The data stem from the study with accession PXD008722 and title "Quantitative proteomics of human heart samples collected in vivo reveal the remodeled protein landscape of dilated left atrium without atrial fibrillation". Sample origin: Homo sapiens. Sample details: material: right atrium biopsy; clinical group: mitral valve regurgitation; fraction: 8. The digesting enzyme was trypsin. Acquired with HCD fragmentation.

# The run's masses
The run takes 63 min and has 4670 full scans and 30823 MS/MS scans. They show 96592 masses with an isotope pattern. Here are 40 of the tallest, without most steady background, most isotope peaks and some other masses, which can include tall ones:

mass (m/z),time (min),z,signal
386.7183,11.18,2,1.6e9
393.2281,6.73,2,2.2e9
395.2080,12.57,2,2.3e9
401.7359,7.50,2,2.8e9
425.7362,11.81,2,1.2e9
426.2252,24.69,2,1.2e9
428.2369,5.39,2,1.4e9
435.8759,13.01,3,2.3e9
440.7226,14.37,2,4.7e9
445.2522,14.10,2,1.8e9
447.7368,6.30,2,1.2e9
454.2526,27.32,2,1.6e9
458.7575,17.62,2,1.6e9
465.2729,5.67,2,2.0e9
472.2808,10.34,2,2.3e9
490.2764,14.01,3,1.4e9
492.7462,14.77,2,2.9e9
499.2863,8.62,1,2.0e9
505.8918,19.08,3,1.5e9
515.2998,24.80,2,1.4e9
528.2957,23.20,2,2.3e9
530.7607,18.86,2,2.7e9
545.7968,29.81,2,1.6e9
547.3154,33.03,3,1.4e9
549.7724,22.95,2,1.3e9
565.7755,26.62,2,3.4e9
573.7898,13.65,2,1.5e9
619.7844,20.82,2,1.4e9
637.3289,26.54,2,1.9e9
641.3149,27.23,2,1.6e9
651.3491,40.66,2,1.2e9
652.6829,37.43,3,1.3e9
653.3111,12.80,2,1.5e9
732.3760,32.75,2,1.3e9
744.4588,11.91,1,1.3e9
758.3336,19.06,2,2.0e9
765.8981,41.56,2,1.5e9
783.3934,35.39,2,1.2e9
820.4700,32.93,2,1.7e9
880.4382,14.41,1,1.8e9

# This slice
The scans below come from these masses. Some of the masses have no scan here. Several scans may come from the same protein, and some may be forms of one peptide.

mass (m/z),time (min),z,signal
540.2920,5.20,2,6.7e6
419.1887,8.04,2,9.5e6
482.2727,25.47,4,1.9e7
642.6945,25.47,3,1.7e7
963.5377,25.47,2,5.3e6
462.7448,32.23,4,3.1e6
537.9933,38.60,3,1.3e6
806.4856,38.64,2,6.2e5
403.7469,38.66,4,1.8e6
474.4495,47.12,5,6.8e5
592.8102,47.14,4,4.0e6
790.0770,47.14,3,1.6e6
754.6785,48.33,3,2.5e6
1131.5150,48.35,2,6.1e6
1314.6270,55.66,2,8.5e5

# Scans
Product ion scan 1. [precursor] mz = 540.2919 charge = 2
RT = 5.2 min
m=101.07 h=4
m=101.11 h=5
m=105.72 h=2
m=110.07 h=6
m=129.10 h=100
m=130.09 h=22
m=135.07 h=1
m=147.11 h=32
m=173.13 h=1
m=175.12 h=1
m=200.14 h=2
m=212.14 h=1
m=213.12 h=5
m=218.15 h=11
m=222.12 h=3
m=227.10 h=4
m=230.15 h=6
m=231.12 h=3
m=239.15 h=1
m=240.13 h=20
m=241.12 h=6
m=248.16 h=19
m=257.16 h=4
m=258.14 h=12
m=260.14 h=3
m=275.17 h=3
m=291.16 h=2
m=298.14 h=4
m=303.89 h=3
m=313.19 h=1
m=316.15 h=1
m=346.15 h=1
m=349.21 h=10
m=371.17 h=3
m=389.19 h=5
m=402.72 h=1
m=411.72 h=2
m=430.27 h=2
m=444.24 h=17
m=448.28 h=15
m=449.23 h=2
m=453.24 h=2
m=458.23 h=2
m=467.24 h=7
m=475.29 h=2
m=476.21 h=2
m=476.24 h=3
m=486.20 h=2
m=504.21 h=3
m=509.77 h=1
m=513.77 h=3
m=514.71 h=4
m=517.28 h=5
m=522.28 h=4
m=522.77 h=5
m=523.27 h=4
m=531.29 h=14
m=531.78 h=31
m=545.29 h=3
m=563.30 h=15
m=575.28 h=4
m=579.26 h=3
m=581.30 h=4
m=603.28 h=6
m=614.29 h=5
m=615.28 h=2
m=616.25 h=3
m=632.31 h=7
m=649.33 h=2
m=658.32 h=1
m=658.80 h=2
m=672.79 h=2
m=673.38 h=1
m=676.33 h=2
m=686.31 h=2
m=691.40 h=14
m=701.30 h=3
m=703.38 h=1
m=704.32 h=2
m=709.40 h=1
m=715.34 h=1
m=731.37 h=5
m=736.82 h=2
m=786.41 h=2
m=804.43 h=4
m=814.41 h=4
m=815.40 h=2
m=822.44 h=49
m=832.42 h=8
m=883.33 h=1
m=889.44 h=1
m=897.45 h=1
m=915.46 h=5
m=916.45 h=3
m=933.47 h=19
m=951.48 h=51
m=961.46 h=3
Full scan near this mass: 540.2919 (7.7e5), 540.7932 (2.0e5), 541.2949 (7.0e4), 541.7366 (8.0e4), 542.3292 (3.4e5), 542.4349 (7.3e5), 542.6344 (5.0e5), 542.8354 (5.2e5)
Annotation:
147.11: y1
248.16: y2
349.21: y3
448.28: y4
563.30: y5
691.40: y6
822.44: y7
411.72: y7²⁺
951.48: y8
476.24: y8²⁺
258.14: b2
389.19: b3
517.28: b4
632.31: b5
731.37: b6
832.42: b7
933.47: b8
467.24: b8²⁺
129.10: y1-H2O
130.09: y1-NH3
430.27: y4-H2O
545.29: y5-H2O
673.38: y6-H2O
804.43: y7-H2O
402.72: y7-H2O²⁺
240.13: b2-H2O
241.12: b2-NH3
371.17: b3-H2O
614.29: b5-H2O
615.28: b5-NH3
814.41: b7-H2O
915.46: b8-H2O
916.45: b8-NH3
458.23: b8-H2O²⁺
101.11: a1
230.15: a2
703.38: a6
531.29: precursor-H2O²⁺
531.78: precursor-NH3²⁺
260.14: MK internal
298.14: DVT-H2O internal
316.15: DVT internal
444.24: KDVT internal
504.21: EMKD internal
Matches:
- KEMKDVTTK: 0.99

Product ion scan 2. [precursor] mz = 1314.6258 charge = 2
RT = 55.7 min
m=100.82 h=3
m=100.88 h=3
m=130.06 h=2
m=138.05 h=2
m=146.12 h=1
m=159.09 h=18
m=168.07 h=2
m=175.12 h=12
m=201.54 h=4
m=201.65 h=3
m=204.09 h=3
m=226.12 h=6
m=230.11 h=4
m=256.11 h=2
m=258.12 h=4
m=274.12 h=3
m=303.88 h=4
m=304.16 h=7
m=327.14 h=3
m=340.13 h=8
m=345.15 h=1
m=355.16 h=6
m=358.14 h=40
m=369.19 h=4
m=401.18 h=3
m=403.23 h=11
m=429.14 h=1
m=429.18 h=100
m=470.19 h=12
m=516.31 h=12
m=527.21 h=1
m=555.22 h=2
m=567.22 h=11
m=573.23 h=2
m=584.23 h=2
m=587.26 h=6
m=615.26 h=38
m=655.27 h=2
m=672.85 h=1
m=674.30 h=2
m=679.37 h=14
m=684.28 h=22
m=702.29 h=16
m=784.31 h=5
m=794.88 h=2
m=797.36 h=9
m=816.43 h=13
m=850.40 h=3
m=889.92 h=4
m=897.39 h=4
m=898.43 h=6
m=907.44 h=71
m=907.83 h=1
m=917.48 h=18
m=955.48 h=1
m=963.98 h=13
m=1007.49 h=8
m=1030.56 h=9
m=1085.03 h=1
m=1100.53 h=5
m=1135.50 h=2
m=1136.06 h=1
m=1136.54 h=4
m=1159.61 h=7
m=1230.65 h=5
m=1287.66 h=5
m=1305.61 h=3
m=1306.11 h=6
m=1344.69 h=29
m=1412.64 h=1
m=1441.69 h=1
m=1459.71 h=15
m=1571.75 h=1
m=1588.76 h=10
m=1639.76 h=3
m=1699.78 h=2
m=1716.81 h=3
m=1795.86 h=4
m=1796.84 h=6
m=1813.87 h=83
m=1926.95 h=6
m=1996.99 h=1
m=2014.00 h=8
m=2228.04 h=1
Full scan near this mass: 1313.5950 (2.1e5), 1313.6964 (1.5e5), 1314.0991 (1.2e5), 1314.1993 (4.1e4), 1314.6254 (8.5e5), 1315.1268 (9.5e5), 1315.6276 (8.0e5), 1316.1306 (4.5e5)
Annotation:
175.12: y1
304.16: y2
403.23: y3
516.31: y4
679.37: y5
816.43: y6
917.48: y7
1030.56: y8
1159.61: y9
1230.65: y10
1287.66: y11
1344.69: y12
672.85: y12²⁺
1459.71: y13
1588.76: y14
794.88: y14²⁺
1716.81: y15
1813.87: y16
907.44: y16²⁺
1926.95: y17
963.98: y17²⁺
2014.00: y18
1007.49: y18²⁺
1100.53: y19²⁺
1136.06: y20²⁺
358.14: b3
429.18: b4
615.26: b5
702.29: b6
1441.69: y13-H2O
1699.78: y15-NH3
850.40: y15-NH3²⁺
1795.86: y16-H2O
1796.84: y16-NH3
898.43: y16-H2O²⁺
340.13: b3-H2O
684.28: b6-H2O
797.36: b7-H2O
401.18: a4
587.26: a5
674.30: a6
1305.61: precursor-H2O²⁺
1306.11: precursor-NH3²⁺
226.12: PQ internal
256.11: WS-H2O internal
258.12: AW internal
274.12: WS internal
327.14: AWS-H2O internal
345.15: AWS internal
355.16: PQE internal
470.19: PQED internal
527.21: PQEDG internal
584.23: PQEDGG internal
159.09: W immonium
Matches:
- C(pyrocam)TLAWSLPQEDGGAEITHYIVER: 0.70

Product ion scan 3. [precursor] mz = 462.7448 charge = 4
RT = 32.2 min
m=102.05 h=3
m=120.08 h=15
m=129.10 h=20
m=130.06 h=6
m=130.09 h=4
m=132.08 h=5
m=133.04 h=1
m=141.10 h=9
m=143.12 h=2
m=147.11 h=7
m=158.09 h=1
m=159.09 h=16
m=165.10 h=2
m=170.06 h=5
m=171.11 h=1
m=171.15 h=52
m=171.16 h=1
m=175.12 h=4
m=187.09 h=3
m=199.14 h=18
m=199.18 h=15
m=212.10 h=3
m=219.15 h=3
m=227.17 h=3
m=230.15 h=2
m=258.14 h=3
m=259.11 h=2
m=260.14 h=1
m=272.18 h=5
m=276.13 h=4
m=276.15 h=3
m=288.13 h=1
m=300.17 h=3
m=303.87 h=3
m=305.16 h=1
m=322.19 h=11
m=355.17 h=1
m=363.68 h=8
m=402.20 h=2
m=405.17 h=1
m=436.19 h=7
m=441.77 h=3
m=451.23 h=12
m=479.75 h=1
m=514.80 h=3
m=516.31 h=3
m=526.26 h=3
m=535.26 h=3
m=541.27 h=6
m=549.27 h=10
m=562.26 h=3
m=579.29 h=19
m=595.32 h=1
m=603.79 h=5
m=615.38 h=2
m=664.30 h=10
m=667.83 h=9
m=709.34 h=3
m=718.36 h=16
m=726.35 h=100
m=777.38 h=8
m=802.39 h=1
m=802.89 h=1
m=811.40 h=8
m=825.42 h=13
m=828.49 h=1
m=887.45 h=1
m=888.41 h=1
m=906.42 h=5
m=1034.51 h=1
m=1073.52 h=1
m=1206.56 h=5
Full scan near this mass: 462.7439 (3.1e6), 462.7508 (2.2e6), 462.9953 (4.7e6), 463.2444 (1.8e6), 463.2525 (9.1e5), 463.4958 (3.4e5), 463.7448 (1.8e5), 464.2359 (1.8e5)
Annotation:
147.11: y1
276.15: y2
436.19: y3
549.27: y4
664.30: y5
777.38: y6
906.42: y7
1034.51: y8
1206.56: y10
603.79: y10²⁺
667.83: y11²⁺
718.36: y12²⁺
811.40: y13²⁺
541.27: y13³⁺
227.17: b2
129.10: y1-H2O
130.09: y1-NH3
258.14: y2-H2O
888.41: y7-H2O
802.39: y13-H2O²⁺
802.89: y13-NH3²⁺
199.18: a2
402.20: TKGD internal
102.05: E immonium
133.04: C(cam) immonium
159.09: W immonium
Matches:
- IIWTKGDKELDLC(cam)EK: 0.99
Likely co-fragmented peptide: VVFQEFR [z=2] - y1 175.12, b2 199.14, y2 322.19, y3 451.23, y4 579.29, y5 726.35, y6 825.42

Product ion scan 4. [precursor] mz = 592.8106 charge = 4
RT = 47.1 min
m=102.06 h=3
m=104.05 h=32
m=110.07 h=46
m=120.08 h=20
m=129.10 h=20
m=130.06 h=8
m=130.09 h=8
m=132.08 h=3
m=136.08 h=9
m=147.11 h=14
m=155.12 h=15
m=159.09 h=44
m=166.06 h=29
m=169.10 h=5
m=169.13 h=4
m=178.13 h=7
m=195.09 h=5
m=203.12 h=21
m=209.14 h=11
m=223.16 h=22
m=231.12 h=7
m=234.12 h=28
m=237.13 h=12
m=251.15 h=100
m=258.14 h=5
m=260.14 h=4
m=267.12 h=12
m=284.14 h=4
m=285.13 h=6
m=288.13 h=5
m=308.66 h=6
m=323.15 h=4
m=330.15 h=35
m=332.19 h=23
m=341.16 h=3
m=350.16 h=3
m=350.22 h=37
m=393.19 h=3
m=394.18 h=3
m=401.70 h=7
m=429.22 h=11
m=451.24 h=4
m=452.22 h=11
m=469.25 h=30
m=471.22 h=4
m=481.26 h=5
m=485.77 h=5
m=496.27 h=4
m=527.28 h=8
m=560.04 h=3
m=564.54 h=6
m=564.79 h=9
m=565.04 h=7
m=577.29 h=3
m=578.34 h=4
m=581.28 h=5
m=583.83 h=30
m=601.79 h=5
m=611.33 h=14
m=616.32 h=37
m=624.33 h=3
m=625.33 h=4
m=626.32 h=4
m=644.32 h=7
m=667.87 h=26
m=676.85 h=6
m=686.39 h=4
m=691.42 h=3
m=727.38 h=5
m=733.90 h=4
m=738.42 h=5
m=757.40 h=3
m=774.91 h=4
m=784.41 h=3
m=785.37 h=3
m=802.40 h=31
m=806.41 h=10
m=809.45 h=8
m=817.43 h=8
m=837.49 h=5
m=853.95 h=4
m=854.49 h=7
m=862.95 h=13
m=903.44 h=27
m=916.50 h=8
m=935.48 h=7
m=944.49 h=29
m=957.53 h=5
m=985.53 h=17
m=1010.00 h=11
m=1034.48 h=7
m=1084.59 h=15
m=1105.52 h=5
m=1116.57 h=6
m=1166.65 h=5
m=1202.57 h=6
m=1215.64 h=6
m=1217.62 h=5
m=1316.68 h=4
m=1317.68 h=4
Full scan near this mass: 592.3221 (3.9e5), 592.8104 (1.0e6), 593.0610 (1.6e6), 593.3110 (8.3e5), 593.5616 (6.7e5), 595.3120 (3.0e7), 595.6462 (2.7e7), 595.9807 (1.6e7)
Annotation:
147.11: y1
332.19: y3
469.25: y4
616.32: y5
308.66: y5²⁺
802.40: y6
401.70: y6²⁺
903.44: y7
452.22: y7²⁺
1034.48: y8
1105.52: y9
1202.57: y10
601.79: y10²⁺
806.41: y14²⁺
862.95: y15²⁺
944.49: y16²⁺
1010.00: y17²⁺
564.54: y19⁴⁺
251.15: b2
350.22: b3
481.26: b4
644.32: b5
757.40: b6
485.77: b8²⁺
1166.65: b10
583.83: b10²⁺
667.87: b12²⁺
129.10: y1-H2O
130.09: y1-NH3
258.14: y2-NH3
451.24: y4-H2O
785.37: y6-NH3
393.19: y6-NH3²⁺
853.95: y15-H2O²⁺
935.48: y16-H2O²⁺
774.91: b14-H2O²⁺
223.16: a2
169.10: PA internal
195.09: HG internal
203.12: VM-CO internal
209.14: HV-CO internal
231.12: VM internal
237.13: HV internal
260.14: TW-CO internal
285.13: FH internal
288.13: TW internal
323.15: HGQ internal
394.18: VMY internal
471.22: WFH internal
104.05: M immonium
110.07: H immonium
120.08: F immonium
136.08: Y immonium
159.09: W immonium
564.79: y19⁴⁺ isotope
565.04: y19⁴⁺ 2nd isotope
Matches:
- LHVMYIGRPVPAMTWFHGQK: 0.99

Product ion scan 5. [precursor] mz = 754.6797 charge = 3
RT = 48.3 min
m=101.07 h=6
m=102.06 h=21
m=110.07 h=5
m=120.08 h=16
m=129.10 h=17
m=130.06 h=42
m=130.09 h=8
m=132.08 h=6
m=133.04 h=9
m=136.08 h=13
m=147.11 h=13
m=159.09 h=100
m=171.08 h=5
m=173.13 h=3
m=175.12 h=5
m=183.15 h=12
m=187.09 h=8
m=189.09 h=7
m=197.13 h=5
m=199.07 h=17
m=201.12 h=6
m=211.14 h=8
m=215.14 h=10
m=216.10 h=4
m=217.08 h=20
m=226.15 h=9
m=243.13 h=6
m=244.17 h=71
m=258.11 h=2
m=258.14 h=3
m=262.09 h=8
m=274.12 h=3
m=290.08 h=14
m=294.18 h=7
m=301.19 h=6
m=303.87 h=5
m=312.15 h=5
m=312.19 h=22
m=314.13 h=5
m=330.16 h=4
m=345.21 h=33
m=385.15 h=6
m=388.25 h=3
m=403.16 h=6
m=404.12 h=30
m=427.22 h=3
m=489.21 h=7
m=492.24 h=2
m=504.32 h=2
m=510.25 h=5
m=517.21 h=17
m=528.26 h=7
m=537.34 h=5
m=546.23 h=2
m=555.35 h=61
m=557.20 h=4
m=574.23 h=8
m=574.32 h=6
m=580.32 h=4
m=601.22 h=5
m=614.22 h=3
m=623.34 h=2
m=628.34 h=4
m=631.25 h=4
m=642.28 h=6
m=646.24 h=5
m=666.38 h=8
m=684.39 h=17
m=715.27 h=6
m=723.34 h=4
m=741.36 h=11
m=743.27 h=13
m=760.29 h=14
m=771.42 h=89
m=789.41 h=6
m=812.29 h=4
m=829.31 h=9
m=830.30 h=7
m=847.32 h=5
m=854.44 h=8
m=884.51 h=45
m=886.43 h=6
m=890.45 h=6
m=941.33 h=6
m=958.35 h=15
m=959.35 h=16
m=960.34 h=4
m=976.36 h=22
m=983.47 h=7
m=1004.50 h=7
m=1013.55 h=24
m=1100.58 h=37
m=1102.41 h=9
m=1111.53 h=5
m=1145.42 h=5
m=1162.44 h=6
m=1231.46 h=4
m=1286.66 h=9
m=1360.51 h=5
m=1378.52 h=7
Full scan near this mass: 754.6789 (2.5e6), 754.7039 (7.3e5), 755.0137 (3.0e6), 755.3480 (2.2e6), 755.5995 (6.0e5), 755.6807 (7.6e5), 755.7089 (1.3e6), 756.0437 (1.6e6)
Annotation:
147.11: y1
244.17: y2
345.21: y3
555.35: y5
684.39: y6
771.42: y7
884.51: y8
1013.55: y9
1100.58: y10
1286.66: y11
290.08: b2
404.12: b3
517.21: b4
574.23: b5
631.25: b6
760.29: b7
847.32: b8
976.36: b9
1162.44: b10
1378.52: b12
129.10: y1-H2O
130.09: y1-NH3
226.15: y2-H2O
537.34: y5-H2O
666.38: y6-H2O
557.20: b5-NH3
614.22: b6-NH3
743.27: b7-NH3
829.31: b8-H2O
830.30: b8-NH3
958.35: b9-H2O
959.35: b9-NH3
1145.42: b10-NH3
1231.46: b11-H2O
1360.51: b12-H2O
133.04: a1
262.09: a2
489.21: a4
546.23: a5
173.13: IS-CO internal
183.15: PI-CO internal
189.09: ES-CO internal
197.13: IT-H2O internal
199.07: ES-H2O internal
201.12: IS internal
211.14: PI internal
215.14: IT internal
217.08: ES internal
243.13: EI internal
274.12: WS internal
294.18: PIT-H2O internal
312.15: SEI-H2O internal
312.19: PIT internal
314.13: SEP internal
330.16: SEI internal
385.15: SEW-H2O internal
403.16: SEW internal
427.22: ISEP internal
102.06: E immonium
159.09: W immonium
Matches:
- C(cam)ENLGGESEWSEISEPITPK: 0.99

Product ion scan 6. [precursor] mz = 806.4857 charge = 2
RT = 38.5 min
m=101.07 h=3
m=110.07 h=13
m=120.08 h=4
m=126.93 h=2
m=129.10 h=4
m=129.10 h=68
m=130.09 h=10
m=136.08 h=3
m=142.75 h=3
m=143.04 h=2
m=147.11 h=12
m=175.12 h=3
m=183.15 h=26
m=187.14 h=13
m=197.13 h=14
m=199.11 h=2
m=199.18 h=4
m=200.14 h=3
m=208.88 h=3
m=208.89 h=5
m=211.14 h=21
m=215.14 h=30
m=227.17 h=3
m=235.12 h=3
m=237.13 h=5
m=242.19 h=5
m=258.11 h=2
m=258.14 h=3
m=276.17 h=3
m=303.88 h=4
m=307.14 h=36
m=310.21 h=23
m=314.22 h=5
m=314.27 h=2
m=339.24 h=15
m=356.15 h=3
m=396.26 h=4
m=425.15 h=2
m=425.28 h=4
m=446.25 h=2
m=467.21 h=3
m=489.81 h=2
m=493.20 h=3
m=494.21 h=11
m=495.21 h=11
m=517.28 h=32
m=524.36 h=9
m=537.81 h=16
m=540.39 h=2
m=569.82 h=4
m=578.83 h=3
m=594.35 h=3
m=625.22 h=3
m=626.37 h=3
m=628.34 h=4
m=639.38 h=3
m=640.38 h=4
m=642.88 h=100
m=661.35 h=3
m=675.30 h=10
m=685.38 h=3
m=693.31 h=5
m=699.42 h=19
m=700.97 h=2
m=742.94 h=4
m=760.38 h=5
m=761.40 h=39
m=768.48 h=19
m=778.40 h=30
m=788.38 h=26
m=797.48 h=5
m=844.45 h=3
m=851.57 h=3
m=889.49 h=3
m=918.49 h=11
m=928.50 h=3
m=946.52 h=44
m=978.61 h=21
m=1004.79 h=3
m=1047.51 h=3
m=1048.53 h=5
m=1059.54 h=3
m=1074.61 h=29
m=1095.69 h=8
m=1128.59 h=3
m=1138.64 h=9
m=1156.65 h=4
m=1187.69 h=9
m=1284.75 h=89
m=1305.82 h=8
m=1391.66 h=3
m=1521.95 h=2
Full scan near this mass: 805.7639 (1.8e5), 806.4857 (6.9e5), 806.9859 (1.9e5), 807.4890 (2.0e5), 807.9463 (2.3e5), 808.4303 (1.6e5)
Annotation:
147.11: y1
307.14: y2
517.28: y4
761.40: y6
889.49: y7
946.52: y8
1074.61: y9
537.81: y9²⁺
1187.69: y10
594.35: y10²⁺
1284.75: y11
642.88: y11²⁺
699.42: y12²⁺
215.14: b2
425.28: b4
851.57: b8
1095.69: b10
1305.82: b12
129.10: y1-H2O
130.09: y1-NH3
197.13: b2-H2O
310.21: b3-H2O
187.14: a2
797.48: precursor-H2O²⁺
183.15: IP-CO internal
211.14: IP internal
242.19: IK internal
314.22: KGK internal
339.24: PIK internal
396.26: PIKG internal
524.36: PIKGK internal
120.08: F immonium
Matches:
- LTIPIKGKPFPIC(cam)K: 0.99

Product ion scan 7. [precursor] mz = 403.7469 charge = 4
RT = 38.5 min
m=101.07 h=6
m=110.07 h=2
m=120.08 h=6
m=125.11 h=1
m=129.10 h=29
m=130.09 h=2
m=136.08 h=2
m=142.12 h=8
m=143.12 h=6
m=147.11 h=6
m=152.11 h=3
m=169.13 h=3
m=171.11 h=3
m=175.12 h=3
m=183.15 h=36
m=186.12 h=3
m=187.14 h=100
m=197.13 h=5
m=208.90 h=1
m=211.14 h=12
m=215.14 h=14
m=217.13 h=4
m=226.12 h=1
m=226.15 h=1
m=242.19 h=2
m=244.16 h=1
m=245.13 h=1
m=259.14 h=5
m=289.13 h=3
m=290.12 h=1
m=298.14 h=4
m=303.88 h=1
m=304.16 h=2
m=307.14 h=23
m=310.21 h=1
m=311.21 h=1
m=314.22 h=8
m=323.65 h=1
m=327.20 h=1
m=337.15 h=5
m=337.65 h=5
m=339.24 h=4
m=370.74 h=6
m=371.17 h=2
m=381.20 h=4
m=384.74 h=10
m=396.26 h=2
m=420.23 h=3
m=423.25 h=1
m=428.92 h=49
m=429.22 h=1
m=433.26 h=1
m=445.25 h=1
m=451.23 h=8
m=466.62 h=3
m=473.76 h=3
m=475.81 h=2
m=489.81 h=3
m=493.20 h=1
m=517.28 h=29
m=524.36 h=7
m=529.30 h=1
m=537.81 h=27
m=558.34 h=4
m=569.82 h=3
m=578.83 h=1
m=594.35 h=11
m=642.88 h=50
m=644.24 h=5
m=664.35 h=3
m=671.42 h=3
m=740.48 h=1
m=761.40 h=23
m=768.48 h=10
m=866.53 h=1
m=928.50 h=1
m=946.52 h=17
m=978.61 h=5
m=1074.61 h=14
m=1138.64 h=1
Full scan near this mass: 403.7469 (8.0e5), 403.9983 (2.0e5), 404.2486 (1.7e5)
The same neutral mass as scan 6, in a different charge state and at about the same time. Recurring here: scan 6's y2, y4, y6, y8, y9, y9²⁺, y10²⁺ and y11²⁺.
Annotation:
147.11: y1
307.14: y2
420.23: y3
517.28: y4
259.14: y4²⁺
664.35: y5
761.40: y6
381.20: y6²⁺
445.25: y7²⁺
946.52: y8
473.76: y8²⁺
1074.61: y9
537.81: y9²⁺
594.35: y10²⁺
642.88: y11²⁺
428.92: y11³⁺
466.62: y12³⁺
215.14: b2
129.10: y1-H2O
130.09: y1-NH3
289.13: y2-H2O
290.12: y2-NH3
197.13: b2-H2O
310.21: b3-H2O
187.14: a2
183.15: IP-CO internal
186.12: KG internal
211.14: IP internal
217.13: PF-CO internal
226.15: KP internal
242.19: IK internal
245.13: PF internal
314.22: KGK internal
339.24: PIK internal
371.17: PIC(cam) internal
396.26: PIKG internal
524.36: PIKGK internal
120.08: F immonium
Matches:
- LTIPIKGKPFPIC(cam)K: 0.99

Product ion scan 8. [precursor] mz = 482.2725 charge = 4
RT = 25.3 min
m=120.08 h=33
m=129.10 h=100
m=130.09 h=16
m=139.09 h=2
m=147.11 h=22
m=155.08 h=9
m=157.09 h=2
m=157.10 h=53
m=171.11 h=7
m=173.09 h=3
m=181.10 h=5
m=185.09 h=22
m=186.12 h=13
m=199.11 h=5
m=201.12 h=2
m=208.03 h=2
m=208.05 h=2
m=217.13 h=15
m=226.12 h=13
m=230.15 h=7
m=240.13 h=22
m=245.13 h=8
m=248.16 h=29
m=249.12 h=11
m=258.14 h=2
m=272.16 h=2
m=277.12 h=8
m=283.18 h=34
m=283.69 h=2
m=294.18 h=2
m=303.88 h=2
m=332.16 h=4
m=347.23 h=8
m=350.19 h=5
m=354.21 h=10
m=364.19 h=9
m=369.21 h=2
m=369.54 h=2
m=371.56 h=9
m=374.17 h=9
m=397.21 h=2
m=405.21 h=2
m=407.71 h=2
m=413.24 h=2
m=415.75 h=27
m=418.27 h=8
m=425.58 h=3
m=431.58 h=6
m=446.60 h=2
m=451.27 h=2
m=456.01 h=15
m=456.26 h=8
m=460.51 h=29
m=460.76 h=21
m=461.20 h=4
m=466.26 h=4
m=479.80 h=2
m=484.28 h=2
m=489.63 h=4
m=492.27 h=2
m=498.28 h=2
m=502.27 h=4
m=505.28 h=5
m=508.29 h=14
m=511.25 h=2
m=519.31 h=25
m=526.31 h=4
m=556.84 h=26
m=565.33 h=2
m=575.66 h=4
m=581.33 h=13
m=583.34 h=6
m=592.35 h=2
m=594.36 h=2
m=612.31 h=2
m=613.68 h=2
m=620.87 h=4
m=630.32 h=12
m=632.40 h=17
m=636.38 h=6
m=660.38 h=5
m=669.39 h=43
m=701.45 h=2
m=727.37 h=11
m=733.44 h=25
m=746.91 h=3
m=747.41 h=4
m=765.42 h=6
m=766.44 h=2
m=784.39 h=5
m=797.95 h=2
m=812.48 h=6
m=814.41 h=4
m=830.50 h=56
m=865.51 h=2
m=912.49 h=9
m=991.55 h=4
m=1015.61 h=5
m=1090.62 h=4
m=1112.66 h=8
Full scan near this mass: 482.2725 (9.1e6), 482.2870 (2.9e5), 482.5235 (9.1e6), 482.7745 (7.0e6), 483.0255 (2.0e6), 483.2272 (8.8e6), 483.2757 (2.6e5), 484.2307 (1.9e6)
Annotation:
147.11: y1
248.16: y2
347.23: y3
418.27: y4
519.31: y5
632.40: y6
733.44: y7
830.50: y8
415.75: y8²⁺
479.80: y9²⁺
1015.61: y10
1112.66: y11
556.84: y11²⁺
371.56: y11³⁺
592.35: y12²⁺
620.87: y13²⁺
669.39: y14²⁺
446.60: y14³⁺
797.95: y16²⁺
581.33: y17³⁺
613.68: y18³⁺
460.51: y18⁴⁺
185.09: b2
332.16: b3
461.20: b4
814.41: b8
407.71: b8²⁺
129.10: y1-H2O
130.09: y1-NH3
230.15: y2-H2O
201.12: y4-NH3²⁺
812.48: y8-H2O
660.38: y14-H2O²⁺
157.10: a2
155.08: PG internal
171.11: AV internal
173.09: TA internal
181.10: PT-H2O internal
186.12: GK internal
199.11: PT internal
217.13: PF-CO internal
226.12: PGA internal
240.13: EK-H2O internal
245.13: PF internal
249.12: FE-CO internal
258.14: EK internal
272.16: TAV internal
277.12: FE internal
283.18: KPG internal
354.21: KPGA internal
374.17: PFE internal
405.21: FEK internal
413.24: PTIT internal
484.28: PTITA internal
502.27: PFEK internal
508.29: PGAPGK internal
583.34: PTITAV internal
594.36: PGKPTI internal
120.08: F immonium
460.76: y18⁴⁺ isotope
Matches:
- SPFEKPGAPGKPTITAVTK: 0.99

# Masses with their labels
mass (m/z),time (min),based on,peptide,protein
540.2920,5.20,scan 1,KEMKDVTTK,TTN
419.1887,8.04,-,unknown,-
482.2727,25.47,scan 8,SPFEKPGAPGKPTITAVTK,TTN
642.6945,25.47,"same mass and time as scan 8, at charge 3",SPFEKPGAPGKPTITAVTK,TTN
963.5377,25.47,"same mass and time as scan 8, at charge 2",SPFEKPGAPGKPTITAVTK,TTN
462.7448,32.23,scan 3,IIWTKGDKELDLC(cam)EK,TTN
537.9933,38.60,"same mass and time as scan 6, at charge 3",LTIPIKGKPFPIC(cam)K,TTN
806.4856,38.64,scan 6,LTIPIKGKPFPIC(cam)K,TTN
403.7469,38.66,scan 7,LTIPIKGKPFPIC(cam)K,TTN
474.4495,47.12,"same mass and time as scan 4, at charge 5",LHVMYIGRPVPAMTWFHGQK,TTN
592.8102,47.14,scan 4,LHVMYIGRPVPAMTWFHGQK,TTN
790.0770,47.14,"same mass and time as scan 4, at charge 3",LHVMYIGRPVPAMTWFHGQK,TTN
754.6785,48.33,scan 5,C(cam)ENLGGESEWSEISEPITPK,TTN
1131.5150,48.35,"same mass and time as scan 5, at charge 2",C(cam)ENLGGESEWSEISEPITPK,TTN
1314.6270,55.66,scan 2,C(pyrocam)TLAWSLPQEDGGAEITHYIVER (uncertain),"TTN, if the peptide is right"

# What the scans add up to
- Scans 1, 3, 4, 5, 6, 7 and 8: 6 peptides of Titin (TTN, Q8WZ42). These scans cover residues 30006-30020, 31083-31096, 31464-31472, 31575-31594, 31747-31765 and 31828-31847 of its 34350 residues. Scan 2 may belong here too.